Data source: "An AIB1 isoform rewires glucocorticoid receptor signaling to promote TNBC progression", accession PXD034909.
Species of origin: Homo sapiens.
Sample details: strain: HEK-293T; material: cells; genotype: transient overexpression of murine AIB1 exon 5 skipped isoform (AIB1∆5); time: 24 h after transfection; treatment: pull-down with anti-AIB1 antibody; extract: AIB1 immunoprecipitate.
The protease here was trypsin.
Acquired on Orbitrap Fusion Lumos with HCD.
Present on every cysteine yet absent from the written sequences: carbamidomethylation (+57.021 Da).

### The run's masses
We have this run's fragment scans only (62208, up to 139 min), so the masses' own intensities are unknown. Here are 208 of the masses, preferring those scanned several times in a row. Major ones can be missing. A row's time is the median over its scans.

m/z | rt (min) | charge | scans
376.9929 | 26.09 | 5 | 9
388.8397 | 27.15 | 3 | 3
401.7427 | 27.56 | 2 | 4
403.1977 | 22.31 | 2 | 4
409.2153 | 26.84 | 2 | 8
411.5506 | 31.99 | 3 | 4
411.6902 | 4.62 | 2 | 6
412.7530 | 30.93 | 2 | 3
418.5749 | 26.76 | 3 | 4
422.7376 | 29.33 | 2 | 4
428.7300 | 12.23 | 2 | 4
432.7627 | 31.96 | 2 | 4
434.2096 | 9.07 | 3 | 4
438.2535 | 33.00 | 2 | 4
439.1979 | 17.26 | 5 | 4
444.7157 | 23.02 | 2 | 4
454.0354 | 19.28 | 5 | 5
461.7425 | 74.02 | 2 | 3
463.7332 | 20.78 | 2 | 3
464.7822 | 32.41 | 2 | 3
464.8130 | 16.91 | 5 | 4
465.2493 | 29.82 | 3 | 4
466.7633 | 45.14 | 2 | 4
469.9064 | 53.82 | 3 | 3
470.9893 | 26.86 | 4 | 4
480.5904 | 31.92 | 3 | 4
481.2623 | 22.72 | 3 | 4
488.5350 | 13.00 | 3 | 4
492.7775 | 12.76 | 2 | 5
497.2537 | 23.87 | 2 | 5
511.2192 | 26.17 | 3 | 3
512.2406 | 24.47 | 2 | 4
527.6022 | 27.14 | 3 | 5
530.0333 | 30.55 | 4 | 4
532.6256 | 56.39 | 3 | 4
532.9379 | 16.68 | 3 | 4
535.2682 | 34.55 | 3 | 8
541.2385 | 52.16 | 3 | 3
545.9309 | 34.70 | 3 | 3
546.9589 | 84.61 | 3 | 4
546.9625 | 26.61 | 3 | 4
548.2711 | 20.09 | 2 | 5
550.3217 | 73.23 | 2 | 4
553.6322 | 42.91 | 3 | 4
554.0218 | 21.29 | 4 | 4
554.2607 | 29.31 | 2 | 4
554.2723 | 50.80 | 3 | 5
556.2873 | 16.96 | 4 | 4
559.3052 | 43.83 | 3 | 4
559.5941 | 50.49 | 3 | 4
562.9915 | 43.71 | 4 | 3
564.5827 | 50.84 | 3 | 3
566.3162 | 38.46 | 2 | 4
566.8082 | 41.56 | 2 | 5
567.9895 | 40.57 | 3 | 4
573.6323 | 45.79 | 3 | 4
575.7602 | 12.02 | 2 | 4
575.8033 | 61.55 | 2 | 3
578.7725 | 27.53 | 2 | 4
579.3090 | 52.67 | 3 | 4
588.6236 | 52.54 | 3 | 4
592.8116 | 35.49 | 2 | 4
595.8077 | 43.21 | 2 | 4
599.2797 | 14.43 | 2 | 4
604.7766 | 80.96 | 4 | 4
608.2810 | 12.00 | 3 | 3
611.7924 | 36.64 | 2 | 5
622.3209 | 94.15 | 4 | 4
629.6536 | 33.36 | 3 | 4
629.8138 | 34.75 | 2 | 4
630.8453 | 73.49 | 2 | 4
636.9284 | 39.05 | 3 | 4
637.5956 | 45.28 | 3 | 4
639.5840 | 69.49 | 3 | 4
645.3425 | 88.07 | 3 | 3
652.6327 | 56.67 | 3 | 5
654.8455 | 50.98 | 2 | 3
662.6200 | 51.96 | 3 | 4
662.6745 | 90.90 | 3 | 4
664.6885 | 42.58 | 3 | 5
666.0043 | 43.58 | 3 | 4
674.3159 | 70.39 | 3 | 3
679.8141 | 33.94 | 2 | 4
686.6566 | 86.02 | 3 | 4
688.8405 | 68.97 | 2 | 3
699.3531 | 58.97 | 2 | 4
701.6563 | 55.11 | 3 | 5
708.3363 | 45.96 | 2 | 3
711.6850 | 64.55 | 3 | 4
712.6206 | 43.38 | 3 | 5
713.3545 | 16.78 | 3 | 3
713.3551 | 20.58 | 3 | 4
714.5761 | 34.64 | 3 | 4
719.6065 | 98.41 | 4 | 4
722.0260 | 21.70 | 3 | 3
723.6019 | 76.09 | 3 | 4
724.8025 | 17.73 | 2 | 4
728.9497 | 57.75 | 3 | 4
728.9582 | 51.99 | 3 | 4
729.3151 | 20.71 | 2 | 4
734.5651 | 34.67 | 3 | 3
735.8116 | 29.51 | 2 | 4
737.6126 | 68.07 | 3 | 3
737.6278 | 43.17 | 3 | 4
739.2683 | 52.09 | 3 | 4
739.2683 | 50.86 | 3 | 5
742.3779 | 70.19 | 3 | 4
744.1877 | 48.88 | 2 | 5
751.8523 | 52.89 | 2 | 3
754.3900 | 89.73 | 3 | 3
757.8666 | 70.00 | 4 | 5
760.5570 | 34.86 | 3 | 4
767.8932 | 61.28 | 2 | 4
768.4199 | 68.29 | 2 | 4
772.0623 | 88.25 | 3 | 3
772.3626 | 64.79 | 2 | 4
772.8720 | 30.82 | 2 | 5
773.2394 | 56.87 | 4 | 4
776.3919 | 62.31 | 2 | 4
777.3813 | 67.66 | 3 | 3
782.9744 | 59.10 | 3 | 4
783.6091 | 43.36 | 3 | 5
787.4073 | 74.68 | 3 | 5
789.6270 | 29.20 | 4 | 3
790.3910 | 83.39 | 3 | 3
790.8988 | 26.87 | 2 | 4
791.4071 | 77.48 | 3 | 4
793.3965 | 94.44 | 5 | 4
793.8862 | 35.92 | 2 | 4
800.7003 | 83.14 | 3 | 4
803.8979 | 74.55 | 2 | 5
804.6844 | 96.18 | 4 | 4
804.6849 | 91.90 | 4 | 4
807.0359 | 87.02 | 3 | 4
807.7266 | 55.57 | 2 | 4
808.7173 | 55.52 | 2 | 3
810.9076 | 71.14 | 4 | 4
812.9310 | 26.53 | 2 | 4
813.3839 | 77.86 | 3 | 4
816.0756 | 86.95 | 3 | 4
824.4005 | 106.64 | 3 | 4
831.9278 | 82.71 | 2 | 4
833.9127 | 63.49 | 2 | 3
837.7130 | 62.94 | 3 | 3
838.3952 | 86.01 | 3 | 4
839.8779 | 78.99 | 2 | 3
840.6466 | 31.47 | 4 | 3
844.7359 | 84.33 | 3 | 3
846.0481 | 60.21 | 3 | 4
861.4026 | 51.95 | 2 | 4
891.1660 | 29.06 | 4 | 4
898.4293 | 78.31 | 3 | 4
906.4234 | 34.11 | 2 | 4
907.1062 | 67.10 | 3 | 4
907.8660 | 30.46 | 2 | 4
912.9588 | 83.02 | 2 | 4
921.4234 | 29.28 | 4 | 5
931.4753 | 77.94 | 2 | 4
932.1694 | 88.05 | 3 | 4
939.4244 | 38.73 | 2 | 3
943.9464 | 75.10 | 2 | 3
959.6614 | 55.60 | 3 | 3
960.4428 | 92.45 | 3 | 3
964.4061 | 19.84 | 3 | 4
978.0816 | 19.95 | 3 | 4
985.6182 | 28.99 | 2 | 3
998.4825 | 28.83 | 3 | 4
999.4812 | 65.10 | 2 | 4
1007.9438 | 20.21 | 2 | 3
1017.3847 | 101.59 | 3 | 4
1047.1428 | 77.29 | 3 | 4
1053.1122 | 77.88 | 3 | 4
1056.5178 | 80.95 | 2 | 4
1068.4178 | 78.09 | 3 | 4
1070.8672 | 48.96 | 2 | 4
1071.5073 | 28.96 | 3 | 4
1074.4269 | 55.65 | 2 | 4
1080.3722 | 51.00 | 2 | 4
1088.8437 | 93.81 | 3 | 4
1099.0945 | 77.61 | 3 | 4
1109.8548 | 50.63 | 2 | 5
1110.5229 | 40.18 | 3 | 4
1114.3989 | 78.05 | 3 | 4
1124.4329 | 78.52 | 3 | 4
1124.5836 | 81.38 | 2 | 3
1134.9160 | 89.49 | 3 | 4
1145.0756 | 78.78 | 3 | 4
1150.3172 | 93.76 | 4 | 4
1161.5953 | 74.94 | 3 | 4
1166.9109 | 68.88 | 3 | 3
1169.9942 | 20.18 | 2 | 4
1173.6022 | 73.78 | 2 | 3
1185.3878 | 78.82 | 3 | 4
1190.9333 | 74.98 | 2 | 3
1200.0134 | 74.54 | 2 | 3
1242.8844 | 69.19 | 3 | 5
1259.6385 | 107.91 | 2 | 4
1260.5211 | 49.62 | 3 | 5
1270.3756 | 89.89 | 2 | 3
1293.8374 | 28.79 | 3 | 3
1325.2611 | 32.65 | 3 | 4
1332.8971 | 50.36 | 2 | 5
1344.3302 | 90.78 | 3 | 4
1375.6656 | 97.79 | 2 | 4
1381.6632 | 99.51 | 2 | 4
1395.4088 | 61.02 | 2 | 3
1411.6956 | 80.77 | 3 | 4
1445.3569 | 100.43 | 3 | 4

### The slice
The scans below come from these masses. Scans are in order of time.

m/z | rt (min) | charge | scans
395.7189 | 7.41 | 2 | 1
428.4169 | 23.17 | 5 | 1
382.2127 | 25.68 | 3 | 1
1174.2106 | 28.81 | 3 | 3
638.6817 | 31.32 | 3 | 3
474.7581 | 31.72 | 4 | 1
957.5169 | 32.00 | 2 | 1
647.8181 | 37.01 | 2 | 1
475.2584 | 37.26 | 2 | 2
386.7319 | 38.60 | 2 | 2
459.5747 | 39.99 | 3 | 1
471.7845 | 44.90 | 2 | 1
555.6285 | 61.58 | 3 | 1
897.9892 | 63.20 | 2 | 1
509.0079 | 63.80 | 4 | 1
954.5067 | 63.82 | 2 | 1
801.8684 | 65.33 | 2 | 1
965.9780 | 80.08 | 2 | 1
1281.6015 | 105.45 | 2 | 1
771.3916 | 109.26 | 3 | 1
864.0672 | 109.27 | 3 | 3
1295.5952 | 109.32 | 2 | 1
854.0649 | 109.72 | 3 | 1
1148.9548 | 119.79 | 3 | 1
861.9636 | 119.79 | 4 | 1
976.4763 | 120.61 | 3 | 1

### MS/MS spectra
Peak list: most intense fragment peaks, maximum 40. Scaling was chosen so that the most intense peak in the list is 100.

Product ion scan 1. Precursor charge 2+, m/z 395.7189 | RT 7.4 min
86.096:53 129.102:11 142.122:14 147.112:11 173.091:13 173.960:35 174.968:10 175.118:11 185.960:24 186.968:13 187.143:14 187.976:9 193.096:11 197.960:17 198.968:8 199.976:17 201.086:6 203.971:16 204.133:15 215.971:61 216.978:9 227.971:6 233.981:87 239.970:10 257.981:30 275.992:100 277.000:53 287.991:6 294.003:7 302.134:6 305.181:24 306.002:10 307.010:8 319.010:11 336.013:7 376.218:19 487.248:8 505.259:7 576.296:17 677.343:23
Assignment: ITAEATGK, 0.90 / LTAEATGK, 0.05
These differ only by I and L, which have the same mass.
Explained peaks, assuming the first: 86.096 is imm. L/I, 129.102 is y1-H2O, 147.112 is y1, 187.143 is a2, 204.133 is y2, 302.134 is int. TAE, 305.181 is y3, 376.218 is y4, 487.248 is y5-H2O, 505.259 is y5, 576.296 is y6, 677.343 is y7

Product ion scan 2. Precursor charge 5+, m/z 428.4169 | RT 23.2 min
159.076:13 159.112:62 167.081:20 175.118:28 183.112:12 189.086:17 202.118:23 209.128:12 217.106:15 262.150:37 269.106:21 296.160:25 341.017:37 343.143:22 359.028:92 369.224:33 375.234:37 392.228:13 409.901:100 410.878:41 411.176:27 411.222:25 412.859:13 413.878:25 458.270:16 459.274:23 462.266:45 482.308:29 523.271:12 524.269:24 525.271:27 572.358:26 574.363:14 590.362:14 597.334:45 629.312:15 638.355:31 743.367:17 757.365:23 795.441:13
Assignment: SVMHEALHNHYTQKSISR, 0.90
Explained peaks: 159.112 is a2, 175.118 is y1, 262.150 is y2, 375.234 is y3, 462.266 is y4, 590.362 is y5

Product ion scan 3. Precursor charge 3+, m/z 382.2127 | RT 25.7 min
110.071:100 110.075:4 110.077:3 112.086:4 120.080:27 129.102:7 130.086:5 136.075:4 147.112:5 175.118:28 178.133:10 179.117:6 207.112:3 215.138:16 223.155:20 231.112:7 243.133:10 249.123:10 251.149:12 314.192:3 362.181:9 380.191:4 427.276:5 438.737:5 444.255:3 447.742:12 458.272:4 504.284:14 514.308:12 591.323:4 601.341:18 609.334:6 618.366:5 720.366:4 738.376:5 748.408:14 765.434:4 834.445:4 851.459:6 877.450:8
Assignment: HLEFSSLRR, 0.99
Explained peaks: 110.071 is imm. H, 112.086 is imm. R-NH3, 120.080 is imm. F, 175.118 is y1, 215.138 is int. LE-CO, 223.155 is a2, 243.133 is int. LE, 251.149 is b2, 314.192 is y2-NH3, 362.181 is b3-H2O, 380.191 is b3, 427.276 is y3-NH3, 438.737 is y7-H2O++, 444.255 is int. SSLR, 447.742 is y7++, 504.284 is y8++, 514.308 is y4-NH3, 601.341 is y5-NH3, 618.366 is y5, 748.408 is y6-NH3, 765.434 is y6, 877.450 is y7-NH3

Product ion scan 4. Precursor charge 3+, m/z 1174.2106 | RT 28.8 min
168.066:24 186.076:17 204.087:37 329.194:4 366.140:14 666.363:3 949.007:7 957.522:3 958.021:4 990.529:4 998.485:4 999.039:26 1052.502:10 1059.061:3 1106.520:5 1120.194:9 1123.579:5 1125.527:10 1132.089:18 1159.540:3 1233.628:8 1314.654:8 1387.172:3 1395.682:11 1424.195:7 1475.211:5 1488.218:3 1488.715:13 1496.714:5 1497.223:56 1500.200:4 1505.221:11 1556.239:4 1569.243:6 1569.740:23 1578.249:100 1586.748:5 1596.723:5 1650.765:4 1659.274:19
Assignment: unidentified

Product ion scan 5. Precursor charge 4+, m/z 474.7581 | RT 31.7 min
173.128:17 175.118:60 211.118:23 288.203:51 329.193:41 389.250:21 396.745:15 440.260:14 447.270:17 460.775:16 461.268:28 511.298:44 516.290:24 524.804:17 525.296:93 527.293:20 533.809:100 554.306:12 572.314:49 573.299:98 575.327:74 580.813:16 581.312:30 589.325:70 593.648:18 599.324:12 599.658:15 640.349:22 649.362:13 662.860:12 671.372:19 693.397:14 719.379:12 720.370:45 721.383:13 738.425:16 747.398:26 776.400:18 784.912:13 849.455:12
Assignment: TARPPLREQQFNS[Dehydrated]TIR, 0.80 / TARPPLREQQFNST[Dehydrated]IR, 0.10
These differ only in where the modification sits.
Explained peaks, assuming the first: 175.118 is y1, 288.203 is y2, 329.193 is b3, 389.250 is y3, 396.745 is b7++, 440.260 is y4-H2O, 461.268 is b8++, 516.290 is b9-H2O++, 525.296 is b9++, 527.293 is int. LREQ, 554.306 is y5-H2O, 572.314 is y5, 580.813 is b10-NH3++, 589.325 is b10++, 662.860 is b11++, 719.379 is y6

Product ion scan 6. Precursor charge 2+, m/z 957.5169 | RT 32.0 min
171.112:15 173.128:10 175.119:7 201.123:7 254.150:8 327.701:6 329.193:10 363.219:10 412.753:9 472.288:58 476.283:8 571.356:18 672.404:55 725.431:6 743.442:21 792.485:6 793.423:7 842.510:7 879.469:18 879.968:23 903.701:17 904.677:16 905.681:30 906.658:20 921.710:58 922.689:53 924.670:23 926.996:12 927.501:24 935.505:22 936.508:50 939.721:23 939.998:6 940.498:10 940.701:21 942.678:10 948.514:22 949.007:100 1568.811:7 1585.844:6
Assignment: TARPPLREQQFNSTIR, 0.90
Explained peaks: 175.119 is y1, 329.193 is b3, 476.283 is y4, 792.485 is b7, 793.423 is y13++, 948.514 is parent-H2O++, 949.007 is parent-NH3++, 1568.811 is y13-NH3, 1585.844 is y13

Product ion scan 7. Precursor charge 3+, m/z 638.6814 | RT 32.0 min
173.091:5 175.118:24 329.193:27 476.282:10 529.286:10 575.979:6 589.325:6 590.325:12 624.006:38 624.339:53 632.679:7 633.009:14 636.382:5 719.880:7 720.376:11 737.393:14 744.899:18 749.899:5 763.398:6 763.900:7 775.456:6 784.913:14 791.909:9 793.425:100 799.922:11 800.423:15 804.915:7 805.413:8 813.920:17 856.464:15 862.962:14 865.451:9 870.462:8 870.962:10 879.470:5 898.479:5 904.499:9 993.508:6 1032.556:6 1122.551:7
The same neutral mass as scan 6, at another charge and at about the same time. Shared peaks include scan 6's b3, y1, y4 and y13++.
Assignment: TARPPLREQQFNSTIR, 0.99
Explained peaks: 173.091 is b2, 175.118 is y1, 329.193 is b3, 476.282 is y4, 529.286 is y13+++, 589.325 is b10++, 590.325 is y5, 632.679 is parent-H2O+++, 633.009 is parent-NH3+++, 636.382 is b6, 719.880 is b12++, 720.376 is b12++ iso1, 737.393 is y6, 744.899 is y12++, 763.398 is b13++, 763.900 is b13++ iso1, 775.456 is b7-NH3, 784.913 is y13-NH3++, 793.425 is y13++, 804.915 is b14-H2O++, 805.413 is b14-NH3++, 813.920 is b14++, 862.962 is y14-NH3++, 865.451 is y7, 870.462 is b15++, 870.962 is b15++ iso1, 898.479 is y15-NH3++, 904.499 is b8-NH3, 993.508 is y8, 1032.556 is b9-NH3, 1122.551 is y9

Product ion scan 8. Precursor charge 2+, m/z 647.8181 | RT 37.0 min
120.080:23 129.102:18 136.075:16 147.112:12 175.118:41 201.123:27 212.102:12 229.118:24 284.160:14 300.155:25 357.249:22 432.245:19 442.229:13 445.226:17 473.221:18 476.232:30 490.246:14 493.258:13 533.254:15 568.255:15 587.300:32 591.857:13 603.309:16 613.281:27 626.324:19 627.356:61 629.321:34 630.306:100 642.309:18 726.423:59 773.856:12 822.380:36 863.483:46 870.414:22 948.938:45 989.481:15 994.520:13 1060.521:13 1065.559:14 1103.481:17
Assignment: FSASGELGNGN[Deamidated]IK, 0.40 / FSASGELGN[Deamidated]GNIK, 0.35 / something unlisted, 0.25
These differ only in where the modification sits.
Explained peaks, assuming the first: 120.080 is imm. F, 129.102 is y1-H2O, 147.112 is y1, 432.245 is y4, 603.309 is y6, 989.481 is y10, 1060.521 is y11

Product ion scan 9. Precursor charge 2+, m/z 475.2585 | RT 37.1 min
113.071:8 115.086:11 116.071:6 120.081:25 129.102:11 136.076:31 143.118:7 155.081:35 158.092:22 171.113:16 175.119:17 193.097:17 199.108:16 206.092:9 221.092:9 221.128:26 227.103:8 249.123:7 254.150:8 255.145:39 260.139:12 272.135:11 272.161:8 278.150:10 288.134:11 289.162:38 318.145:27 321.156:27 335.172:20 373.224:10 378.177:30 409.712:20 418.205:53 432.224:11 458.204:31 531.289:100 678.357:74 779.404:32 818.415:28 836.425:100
Assignment: LGTFLENR, 0.99
Explained peaks: 120.081 is imm. F, 143.118 is a2, 158.092 is y1-NH3, 171.113 is b2, 175.119 is y1, 221.128 is int. TF-CO, 249.123 is int. TF, 254.150 is b3-H2O, 272.135 is y2-NH3, 272.161 is b3, 289.162 is y2, 409.712 is y7-H2O++, 418.205 is y3, 531.289 is y4, 678.357 is y5, 779.404 is y6, 818.415 is y7-H2O, 836.425 is y7

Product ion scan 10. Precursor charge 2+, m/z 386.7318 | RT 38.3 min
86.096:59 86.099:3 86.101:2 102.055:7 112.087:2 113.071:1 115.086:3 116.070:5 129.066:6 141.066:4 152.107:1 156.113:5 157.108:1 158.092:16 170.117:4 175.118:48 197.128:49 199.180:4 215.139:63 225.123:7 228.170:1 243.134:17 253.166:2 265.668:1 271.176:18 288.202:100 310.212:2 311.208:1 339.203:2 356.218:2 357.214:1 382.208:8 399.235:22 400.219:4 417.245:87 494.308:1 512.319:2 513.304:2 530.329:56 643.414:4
Assignment: ELLGNVK, 0.30 / something unlisted, 0.70
Explained peaks: 86.096 is imm. L/I, 102.055 is a1, 215.139 is a2, 225.123 is b2-H2O, 228.170 is y2-H2O, 243.134 is b2, 265.668 is y5++, 356.218 is b3, 399.235 is y4-H2O, 400.219 is y4-NH3, 417.245 is y4, 513.304 is y5-NH3, 530.329 is y5, 643.414 is y6

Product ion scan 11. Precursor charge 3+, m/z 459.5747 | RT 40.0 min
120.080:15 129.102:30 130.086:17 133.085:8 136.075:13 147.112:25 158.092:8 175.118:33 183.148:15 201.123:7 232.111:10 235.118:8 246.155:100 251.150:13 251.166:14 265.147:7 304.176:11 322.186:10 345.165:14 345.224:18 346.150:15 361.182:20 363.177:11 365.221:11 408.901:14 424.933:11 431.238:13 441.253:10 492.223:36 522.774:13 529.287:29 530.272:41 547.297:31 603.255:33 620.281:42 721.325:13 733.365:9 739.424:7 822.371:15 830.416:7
Assignment: QPHLAPLQMDAR, 0.99
Explained peaks: 158.092 is y1-NH3, 175.118 is y1, 235.118 is int. PH, 246.155 is y2, 251.150 is int. HL, 265.147 is b5-H2O++, 322.186 is int. HLA, 345.165 is b3-H2O, 346.150 is b3-NH3, 361.182 is y3, 363.177 is b3, 492.223 is y4, 529.287 is b5-H2O, 530.272 is b5-NH3, 547.297 is b5, 603.255 is y5-NH3, 620.281 is y5, 733.365 is y6, 739.424 is b7-H2O, 830.416 is y7

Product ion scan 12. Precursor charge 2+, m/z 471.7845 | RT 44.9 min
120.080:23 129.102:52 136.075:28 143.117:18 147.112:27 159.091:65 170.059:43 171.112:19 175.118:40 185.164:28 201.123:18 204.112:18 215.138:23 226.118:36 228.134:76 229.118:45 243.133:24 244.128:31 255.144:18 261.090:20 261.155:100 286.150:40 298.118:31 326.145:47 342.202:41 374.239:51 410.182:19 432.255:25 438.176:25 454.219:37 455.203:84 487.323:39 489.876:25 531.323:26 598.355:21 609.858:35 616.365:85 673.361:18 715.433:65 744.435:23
Assignment: GGLVEIINK, 0.99
Explained peaks: 129.102 is y1-H2O, 147.112 is y1, 228.134 is b3, 244.128 is y2-NH3, 261.155 is y2, 342.202 is int. LVE, 374.239 is y3, 487.323 is y4, 598.355 is y5-H2O, 616.365 is y5, 715.433 is y6

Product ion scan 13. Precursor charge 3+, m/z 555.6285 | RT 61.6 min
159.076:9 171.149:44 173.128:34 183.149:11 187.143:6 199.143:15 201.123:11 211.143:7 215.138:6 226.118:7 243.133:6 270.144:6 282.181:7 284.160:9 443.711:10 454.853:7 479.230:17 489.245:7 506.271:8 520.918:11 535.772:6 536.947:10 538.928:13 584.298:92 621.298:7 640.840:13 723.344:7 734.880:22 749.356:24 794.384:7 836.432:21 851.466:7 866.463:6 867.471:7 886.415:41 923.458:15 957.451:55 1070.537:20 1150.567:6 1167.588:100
Assignment: TVLSNNLSPFAMDKK, 0.60 / something unlisted, 0.40
Explained peaks: 173.128 is a2, 201.123 is b2, 836.432 is y7, 923.458 is y8

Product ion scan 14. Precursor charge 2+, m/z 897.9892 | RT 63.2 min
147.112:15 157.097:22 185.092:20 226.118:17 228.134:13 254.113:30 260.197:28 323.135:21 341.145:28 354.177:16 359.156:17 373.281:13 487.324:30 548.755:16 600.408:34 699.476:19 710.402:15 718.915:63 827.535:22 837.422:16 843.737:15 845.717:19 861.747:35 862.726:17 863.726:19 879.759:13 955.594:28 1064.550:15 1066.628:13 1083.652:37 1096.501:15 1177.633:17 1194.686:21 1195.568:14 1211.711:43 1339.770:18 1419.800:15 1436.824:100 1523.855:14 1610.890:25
Assignment: SPSSPQQQQQVLNILK, 0.99
Explained peaks: 147.112 is y1, 157.097 is a2, 185.092 is b2, 226.118 is int. PQ, 228.134 is int. QV, 254.113 is b3-H2O, 260.197 is y2, 341.145 is b4-H2O, 354.177 is int. PQQ, 359.156 is b4, 373.281 is y3, 487.324 is y4, 600.408 is y5, 699.476 is y6, 710.402 is y12-NH3++, 718.915 is y12++, 827.535 is y7, 955.594 is y8, 1066.628 is y9-NH3, 1083.652 is y9, 1096.501 is b10, 1194.686 is y10-NH3, 1195.568 is b11, 1211.711 is y10, 1339.770 is y11, 1419.800 is y12-NH3, 1436.824 is y12, 1523.855 is y13, 1610.890 is y14

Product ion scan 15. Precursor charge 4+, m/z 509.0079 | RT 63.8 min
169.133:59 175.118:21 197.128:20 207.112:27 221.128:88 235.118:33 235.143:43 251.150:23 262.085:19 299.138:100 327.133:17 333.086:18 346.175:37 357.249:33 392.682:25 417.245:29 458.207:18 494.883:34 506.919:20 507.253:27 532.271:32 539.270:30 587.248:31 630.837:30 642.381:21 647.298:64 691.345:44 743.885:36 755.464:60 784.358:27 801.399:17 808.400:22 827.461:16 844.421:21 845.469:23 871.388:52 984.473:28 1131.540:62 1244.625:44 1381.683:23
Assignment: TFPSNPESFITRHDLSGK, 0.60 / something unlisted, 0.40
Explained peaks: 221.128 is a2, 346.175 is b3, 630.837 is y11++, 743.885 is y13++, 844.421 is y15++

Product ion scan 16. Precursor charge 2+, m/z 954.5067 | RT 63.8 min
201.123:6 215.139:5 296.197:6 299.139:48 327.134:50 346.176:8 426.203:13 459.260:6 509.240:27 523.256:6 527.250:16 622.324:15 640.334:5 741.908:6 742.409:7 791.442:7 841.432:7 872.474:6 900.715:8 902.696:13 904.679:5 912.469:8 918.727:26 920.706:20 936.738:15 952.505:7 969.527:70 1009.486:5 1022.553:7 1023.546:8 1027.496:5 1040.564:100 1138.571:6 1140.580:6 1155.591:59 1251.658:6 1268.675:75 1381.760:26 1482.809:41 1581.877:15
Assignment: YYVTIIDAPGHRDFIK, 0.99
Explained peaks: 201.123 is int. VT, 215.139 is int. TI, 299.139 is a2, 327.134 is b2, 426.203 is b3, 509.240 is b4-H2O, 527.250 is b4, 622.324 is b5-H2O, 640.334 is b5, 741.908 is y13++, 742.409 is y13++ iso1, 791.442 is y14++, 872.474 is y7, 952.505 is y8-NH3, 969.527 is y8, 1022.553 is y9-H2O, 1023.546 is y9-NH3, 1040.564 is y9, 1138.571 is y10-NH3, 1155.591 is y10, 1251.658 is y11-NH3, 1268.675 is y11, 1381.760 is y12, 1482.809 is y13, 1581.877 is y14

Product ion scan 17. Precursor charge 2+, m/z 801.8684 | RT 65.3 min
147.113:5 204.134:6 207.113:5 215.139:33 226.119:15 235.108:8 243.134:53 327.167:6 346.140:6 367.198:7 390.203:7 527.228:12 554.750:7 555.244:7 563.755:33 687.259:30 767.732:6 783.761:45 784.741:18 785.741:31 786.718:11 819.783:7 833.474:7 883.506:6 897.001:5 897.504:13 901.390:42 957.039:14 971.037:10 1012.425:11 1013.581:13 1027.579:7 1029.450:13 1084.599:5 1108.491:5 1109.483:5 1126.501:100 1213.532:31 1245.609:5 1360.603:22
Assignment: LEFSPQTLCCYGK, 0.99
Explained peaks: 147.113 is y1, 204.134 is y2, 207.113 is int. FS-CO, 215.139 is a2, 226.119 is int. PQ, 235.108 is int. FS, 243.134 is b2, 327.167 is int. PQT, 367.198 is y3, 390.203 is b3, 527.228 is y4, 554.750 is y9-H2O++, 555.244 is y9-NH3++, 563.755 is y9++, 687.259 is y5, 901.390 is y7, 1012.425 is y8-NH3, 1029.450 is y8, 1108.491 is y9-H2O, 1109.483 is y9-NH3, 1126.501 is y9, 1213.532 is y10, 1360.603 is y11

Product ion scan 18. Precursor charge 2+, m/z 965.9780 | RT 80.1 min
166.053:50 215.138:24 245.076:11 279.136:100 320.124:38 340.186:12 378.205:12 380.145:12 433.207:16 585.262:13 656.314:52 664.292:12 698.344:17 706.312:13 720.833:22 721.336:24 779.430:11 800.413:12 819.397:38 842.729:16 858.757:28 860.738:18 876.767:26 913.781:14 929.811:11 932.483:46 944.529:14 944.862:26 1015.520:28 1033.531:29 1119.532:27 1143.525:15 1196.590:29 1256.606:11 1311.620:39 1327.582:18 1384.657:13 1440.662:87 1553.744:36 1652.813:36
Assignment: IPIHNEDITYDELVLM[Oxidation], 0.99
Explained peaks: 166.053 is y1, 215.138 is y2-CH4SO, 245.076 is int. ED, 279.136 is y2, 378.205 is y3, 380.145 is int. TYD, 656.314 is b11++, 706.312 is int. PIHNED, 720.833 is b12++, 721.336 is b12++ iso1, 819.397 is b7, 932.483 is b8, 1015.520 is b9-H2O, 1033.531 is b9, 1196.590 is b10, 1311.620 is b11, 1440.662 is b12, 1553.744 is b13, 1652.813 is b14

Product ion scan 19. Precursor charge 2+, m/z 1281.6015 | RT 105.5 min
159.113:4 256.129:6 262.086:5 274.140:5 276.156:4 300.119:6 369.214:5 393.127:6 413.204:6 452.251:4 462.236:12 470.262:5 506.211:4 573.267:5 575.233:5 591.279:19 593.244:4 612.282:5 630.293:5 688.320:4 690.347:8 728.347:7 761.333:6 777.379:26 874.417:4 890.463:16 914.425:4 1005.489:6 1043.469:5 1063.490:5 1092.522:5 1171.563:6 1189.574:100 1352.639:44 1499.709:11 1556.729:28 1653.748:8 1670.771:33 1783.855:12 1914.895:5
Assignment: SVSLTCMINGFYPSDISVEWEK, 0.99
Explained peaks: 159.113 is a2, 256.129 is b3-H2O, 262.086 is int. TC, 274.140 is b3, 276.156 is y2, 300.119 is int. PSD, 369.214 is b4-H2O, 393.127 is int. TCM, 413.204 is int. PSDI, 462.236 is y3, 470.262 is b5-H2O, 506.211 is int. LTCM, 573.267 is y4-H2O, 591.279 is y4, 630.293 is b6-H2O, 690.347 is y5, 761.333 is b7-H2O, 777.379 is y6, 874.417 is b8-H2O, 890.463 is y7, 1005.489 is y8, 1063.490 is b10, 1092.522 is y9, 1171.563 is y10-H2O, 1189.574 is y10, 1352.639 is y11, 1499.709 is y12, 1556.729 is y13, 1653.748 is y14-NH3, 1670.771 is y14, 1783.855 is y15, 1914.895 is y16

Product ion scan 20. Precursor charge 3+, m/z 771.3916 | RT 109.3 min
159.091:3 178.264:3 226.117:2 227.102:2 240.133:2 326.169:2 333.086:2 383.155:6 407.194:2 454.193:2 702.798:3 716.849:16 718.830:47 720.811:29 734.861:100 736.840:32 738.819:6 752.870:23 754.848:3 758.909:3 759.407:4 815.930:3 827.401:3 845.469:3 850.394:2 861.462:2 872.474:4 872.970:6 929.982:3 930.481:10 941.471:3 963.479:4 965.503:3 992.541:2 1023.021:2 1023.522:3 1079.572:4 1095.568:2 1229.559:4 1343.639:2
Assignment: [Gln->pyro-Glu]-QGVDADINGLRQVLDNLTMEK, 0.90
Explained peaks: 240.133 is a3, 383.155 is b4, 407.194 is y3, 454.193 is b5, 758.909 is y13++, 759.407 is y13++ iso1, 815.930 is y14++, 850.394 is y7, 872.474 is y15++, 872.970 is y15++ iso1, 929.982 is y16++, 963.479 is y8, 965.503 is y17++, 1023.021 is y18++, 1023.522 is y18++ iso1

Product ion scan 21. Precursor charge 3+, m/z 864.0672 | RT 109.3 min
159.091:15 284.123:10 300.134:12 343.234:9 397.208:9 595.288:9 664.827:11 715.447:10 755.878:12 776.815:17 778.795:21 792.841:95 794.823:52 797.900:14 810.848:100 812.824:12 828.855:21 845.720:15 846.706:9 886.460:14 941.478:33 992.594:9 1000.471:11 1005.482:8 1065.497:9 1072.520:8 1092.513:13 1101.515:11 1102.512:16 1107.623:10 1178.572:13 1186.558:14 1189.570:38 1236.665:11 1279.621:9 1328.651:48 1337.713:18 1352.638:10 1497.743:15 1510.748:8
Assignment: [Formyl]-SVSLTCMINGFYPSDISVEWEK, 0.30 / S[Formyl]VSLTCMINGFYPSDISVEWEK, 0.05 / SVS[Formyl]LTCMINGFYPSDISVEWEK, 0.05 / something unlisted, 0.60
These differ only in where the modification sits.
Explained peaks, assuming the first: 159.091 is imm. W, 284.123 is b3-H2O, 397.208 is b4-H2O, 595.288 is y10++, 1005.482 is y8, 1092.513 is y9, 1189.570 is y10, 1352.638 is y11

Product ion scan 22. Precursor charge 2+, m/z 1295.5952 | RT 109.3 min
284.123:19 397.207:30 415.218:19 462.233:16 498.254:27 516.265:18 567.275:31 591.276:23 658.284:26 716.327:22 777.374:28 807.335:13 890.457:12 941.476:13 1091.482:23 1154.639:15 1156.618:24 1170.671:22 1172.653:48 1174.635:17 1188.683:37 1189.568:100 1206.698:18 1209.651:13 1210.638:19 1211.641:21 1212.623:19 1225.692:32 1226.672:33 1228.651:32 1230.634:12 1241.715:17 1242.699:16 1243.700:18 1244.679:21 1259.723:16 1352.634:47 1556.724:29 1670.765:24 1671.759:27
Relative to scan 19, this peptide measures about 27.99 Da heavier. Recurring here: that scan's y3, y4, y6, y7, y10, y11, y13 and y14. Moved by the same mass: that scan's b10 to 1091.482.
Assignment: [Formyl]-SVSLTCMINGFYPSDISVEWEK, 0.85 / something unlisted, 0.15
Explained peaks: 284.123 is b3-H2O, 397.207 is b4-H2O, 415.218 is b4, 462.233 is y3, 498.254 is b5-H2O, 516.265 is b5, 591.276 is y4, 658.284 is b6-H2O, 777.374 is y6, 807.335 is b7, 890.457 is y7, 1091.482 is b10, 1189.568 is y10, 1352.634 is y11, 1556.724 is y13, 1670.765 is y14, 1671.759 is y14 iso1

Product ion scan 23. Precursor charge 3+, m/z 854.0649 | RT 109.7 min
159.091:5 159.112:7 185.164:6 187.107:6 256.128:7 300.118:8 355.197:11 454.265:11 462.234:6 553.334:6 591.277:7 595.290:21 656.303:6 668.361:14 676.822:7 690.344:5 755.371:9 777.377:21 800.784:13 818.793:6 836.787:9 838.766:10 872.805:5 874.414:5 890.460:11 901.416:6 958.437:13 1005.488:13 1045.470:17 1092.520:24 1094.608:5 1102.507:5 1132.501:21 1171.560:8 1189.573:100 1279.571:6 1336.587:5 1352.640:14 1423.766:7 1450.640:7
Assignment: SVSLT[Dehydrated]CM[Oxidation]INGFYPSDISVEWEK, 0.45 / SVS[Dehydrated]LTCM[Oxidation]INGFYPSDISVEWEK, 0.35 / something unlisted, 0.20
These differ only in where the modification sits.
Explained peaks, assuming the first: 159.091 is imm. W, 159.112 is a2, 187.107 is b2, 256.128 is b3-H2O, 300.118 is int. PSD, 462.234 is y3, 591.277 is y4, 595.290 is y10++, 676.822 is y11++, 690.344 is y5, 777.377 is y6, 890.460 is y7, 1005.488 is y8, 1092.520 is y9, 1171.560 is y10-H2O, 1189.573 is y10, 1352.640 is y11, 1450.640 is b13-H2O

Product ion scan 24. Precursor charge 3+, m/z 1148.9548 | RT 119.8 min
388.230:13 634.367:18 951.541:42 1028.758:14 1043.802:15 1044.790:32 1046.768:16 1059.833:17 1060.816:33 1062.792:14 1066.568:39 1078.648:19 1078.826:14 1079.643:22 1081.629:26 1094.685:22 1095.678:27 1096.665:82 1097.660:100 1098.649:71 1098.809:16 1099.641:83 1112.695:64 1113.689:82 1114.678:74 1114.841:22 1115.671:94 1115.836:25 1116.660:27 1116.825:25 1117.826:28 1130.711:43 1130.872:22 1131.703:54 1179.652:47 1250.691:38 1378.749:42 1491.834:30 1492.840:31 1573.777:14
Assignment: ADVSSTGQGVIDKDSLGPLLLQALDGFLFVVNR, 0.90
Explained peaks: 388.230 is y3, 634.367 is y5, 951.541 is y8, 1066.568 is y9, 1179.652 is y10, 1250.691 is y11, 1378.749 is y12, 1491.834 is y13, 1492.840 is y13 iso1, 1573.777 is b16

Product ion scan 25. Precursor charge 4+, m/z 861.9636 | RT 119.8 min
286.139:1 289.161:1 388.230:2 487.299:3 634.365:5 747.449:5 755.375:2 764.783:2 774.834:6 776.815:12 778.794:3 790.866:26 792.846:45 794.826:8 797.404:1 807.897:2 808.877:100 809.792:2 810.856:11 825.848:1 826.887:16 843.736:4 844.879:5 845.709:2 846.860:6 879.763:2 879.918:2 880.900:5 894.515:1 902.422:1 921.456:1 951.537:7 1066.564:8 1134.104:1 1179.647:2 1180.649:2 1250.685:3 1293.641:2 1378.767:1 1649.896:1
Same neutral mass as scan 24, at another charge and at about the same time. The peaks in common include scan 24's y3, y5, y8, y9, y10 and y11.
Assignment: ADVSSTGQGVIDKDSLGPLLLQALDGFLFVVNR, 0.90
Explained peaks: 286.139 is b3, 289.161 is y2, 388.230 is y3, 487.299 is y4, 634.365 is y5, 747.449 is y6, 894.515 is y7, 902.422 is b10, 951.537 is y8, 1066.564 is y9, 1179.647 is y10, 1180.649 is y10 iso1, 1250.685 is y11

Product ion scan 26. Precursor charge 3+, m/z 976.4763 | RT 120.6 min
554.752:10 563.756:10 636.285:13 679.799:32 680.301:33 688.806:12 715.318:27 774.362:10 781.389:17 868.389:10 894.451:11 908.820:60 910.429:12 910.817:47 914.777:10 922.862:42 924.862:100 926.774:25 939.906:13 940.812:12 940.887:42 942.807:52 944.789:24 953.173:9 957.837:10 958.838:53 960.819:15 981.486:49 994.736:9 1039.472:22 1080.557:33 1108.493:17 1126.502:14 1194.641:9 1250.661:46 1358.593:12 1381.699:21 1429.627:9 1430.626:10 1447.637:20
Assignment: MPDGPVALEESYSAVMGIVSEVEQYVK, 0.90
Explained peaks: 781.389 is b8, 894.451 is y7, 910.429 is b9, 981.486 is y8, 1039.472 is b10, 1080.557 is y9, 1108.493 is b11-H2O, 1126.502 is b11, 1250.661 is y11, 1358.593 is b13-H2O, 1381.699 is y12, 1429.627 is b14-H2O, 1430.626 is b14-H2O iso1, 1447.637 is b14

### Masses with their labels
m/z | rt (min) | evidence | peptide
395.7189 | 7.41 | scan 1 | ITAEATGK
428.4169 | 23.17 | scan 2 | SVMHEALHNHYTQKSISR
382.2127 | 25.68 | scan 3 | HLEFSSLRR
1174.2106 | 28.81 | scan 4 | unknown
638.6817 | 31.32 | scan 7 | TARPPLREQQFNSTIR
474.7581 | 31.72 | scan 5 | TARPPLREQQFNS[Dehydrated]TIR (site uncertain)
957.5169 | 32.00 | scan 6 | TARPPLREQQFNSTIR
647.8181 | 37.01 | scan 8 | FSASGELGNGN[Deamidated]IK (only a guess)
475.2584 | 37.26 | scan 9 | LGTFLENR
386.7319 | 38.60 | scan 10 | ELLGNVK (only a guess)
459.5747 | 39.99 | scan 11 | QPHLAPLQMDAR
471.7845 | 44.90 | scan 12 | GGLVEIINK
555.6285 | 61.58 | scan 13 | TVLSNNLSPFAMDKK (uncertain)
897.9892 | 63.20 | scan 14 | SPSSPQQQQQVLNILK
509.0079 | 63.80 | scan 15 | TFPSNPESFITRHDLSGK (uncertain)
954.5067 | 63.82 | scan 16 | YYVTIIDAPGHRDFIK
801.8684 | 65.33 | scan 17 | LEFSPQTLCCYGK
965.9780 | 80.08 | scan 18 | IPIHNEDITYDELVLM[Oxidation]
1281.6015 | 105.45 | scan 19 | SVSLTCMINGFYPSDISVEWEK
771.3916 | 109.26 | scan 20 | [Gln->pyro-Glu]-QGVDADINGLRQVLDNLTMEK
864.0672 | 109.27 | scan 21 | [Formyl]-SVSLTCMINGFYPSDISVEWEK (only a guess)
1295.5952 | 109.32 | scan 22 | [Formyl]-SVSLTCMINGFYPSDISVEWEK
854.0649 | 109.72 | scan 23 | SVSLT[Dehydrated]CM[Oxidation]INGFYPSDISVEWEK (only a guess)
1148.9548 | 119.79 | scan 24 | ADVSSTGQGVIDKDSLGPLLLQALDGFLFVVNR
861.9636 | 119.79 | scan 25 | ADVSSTGQGVIDKDSLGPLLLQALDGFLFVVNR
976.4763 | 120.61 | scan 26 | MPDGPVALEESYSAVMGIVSEVEQYVK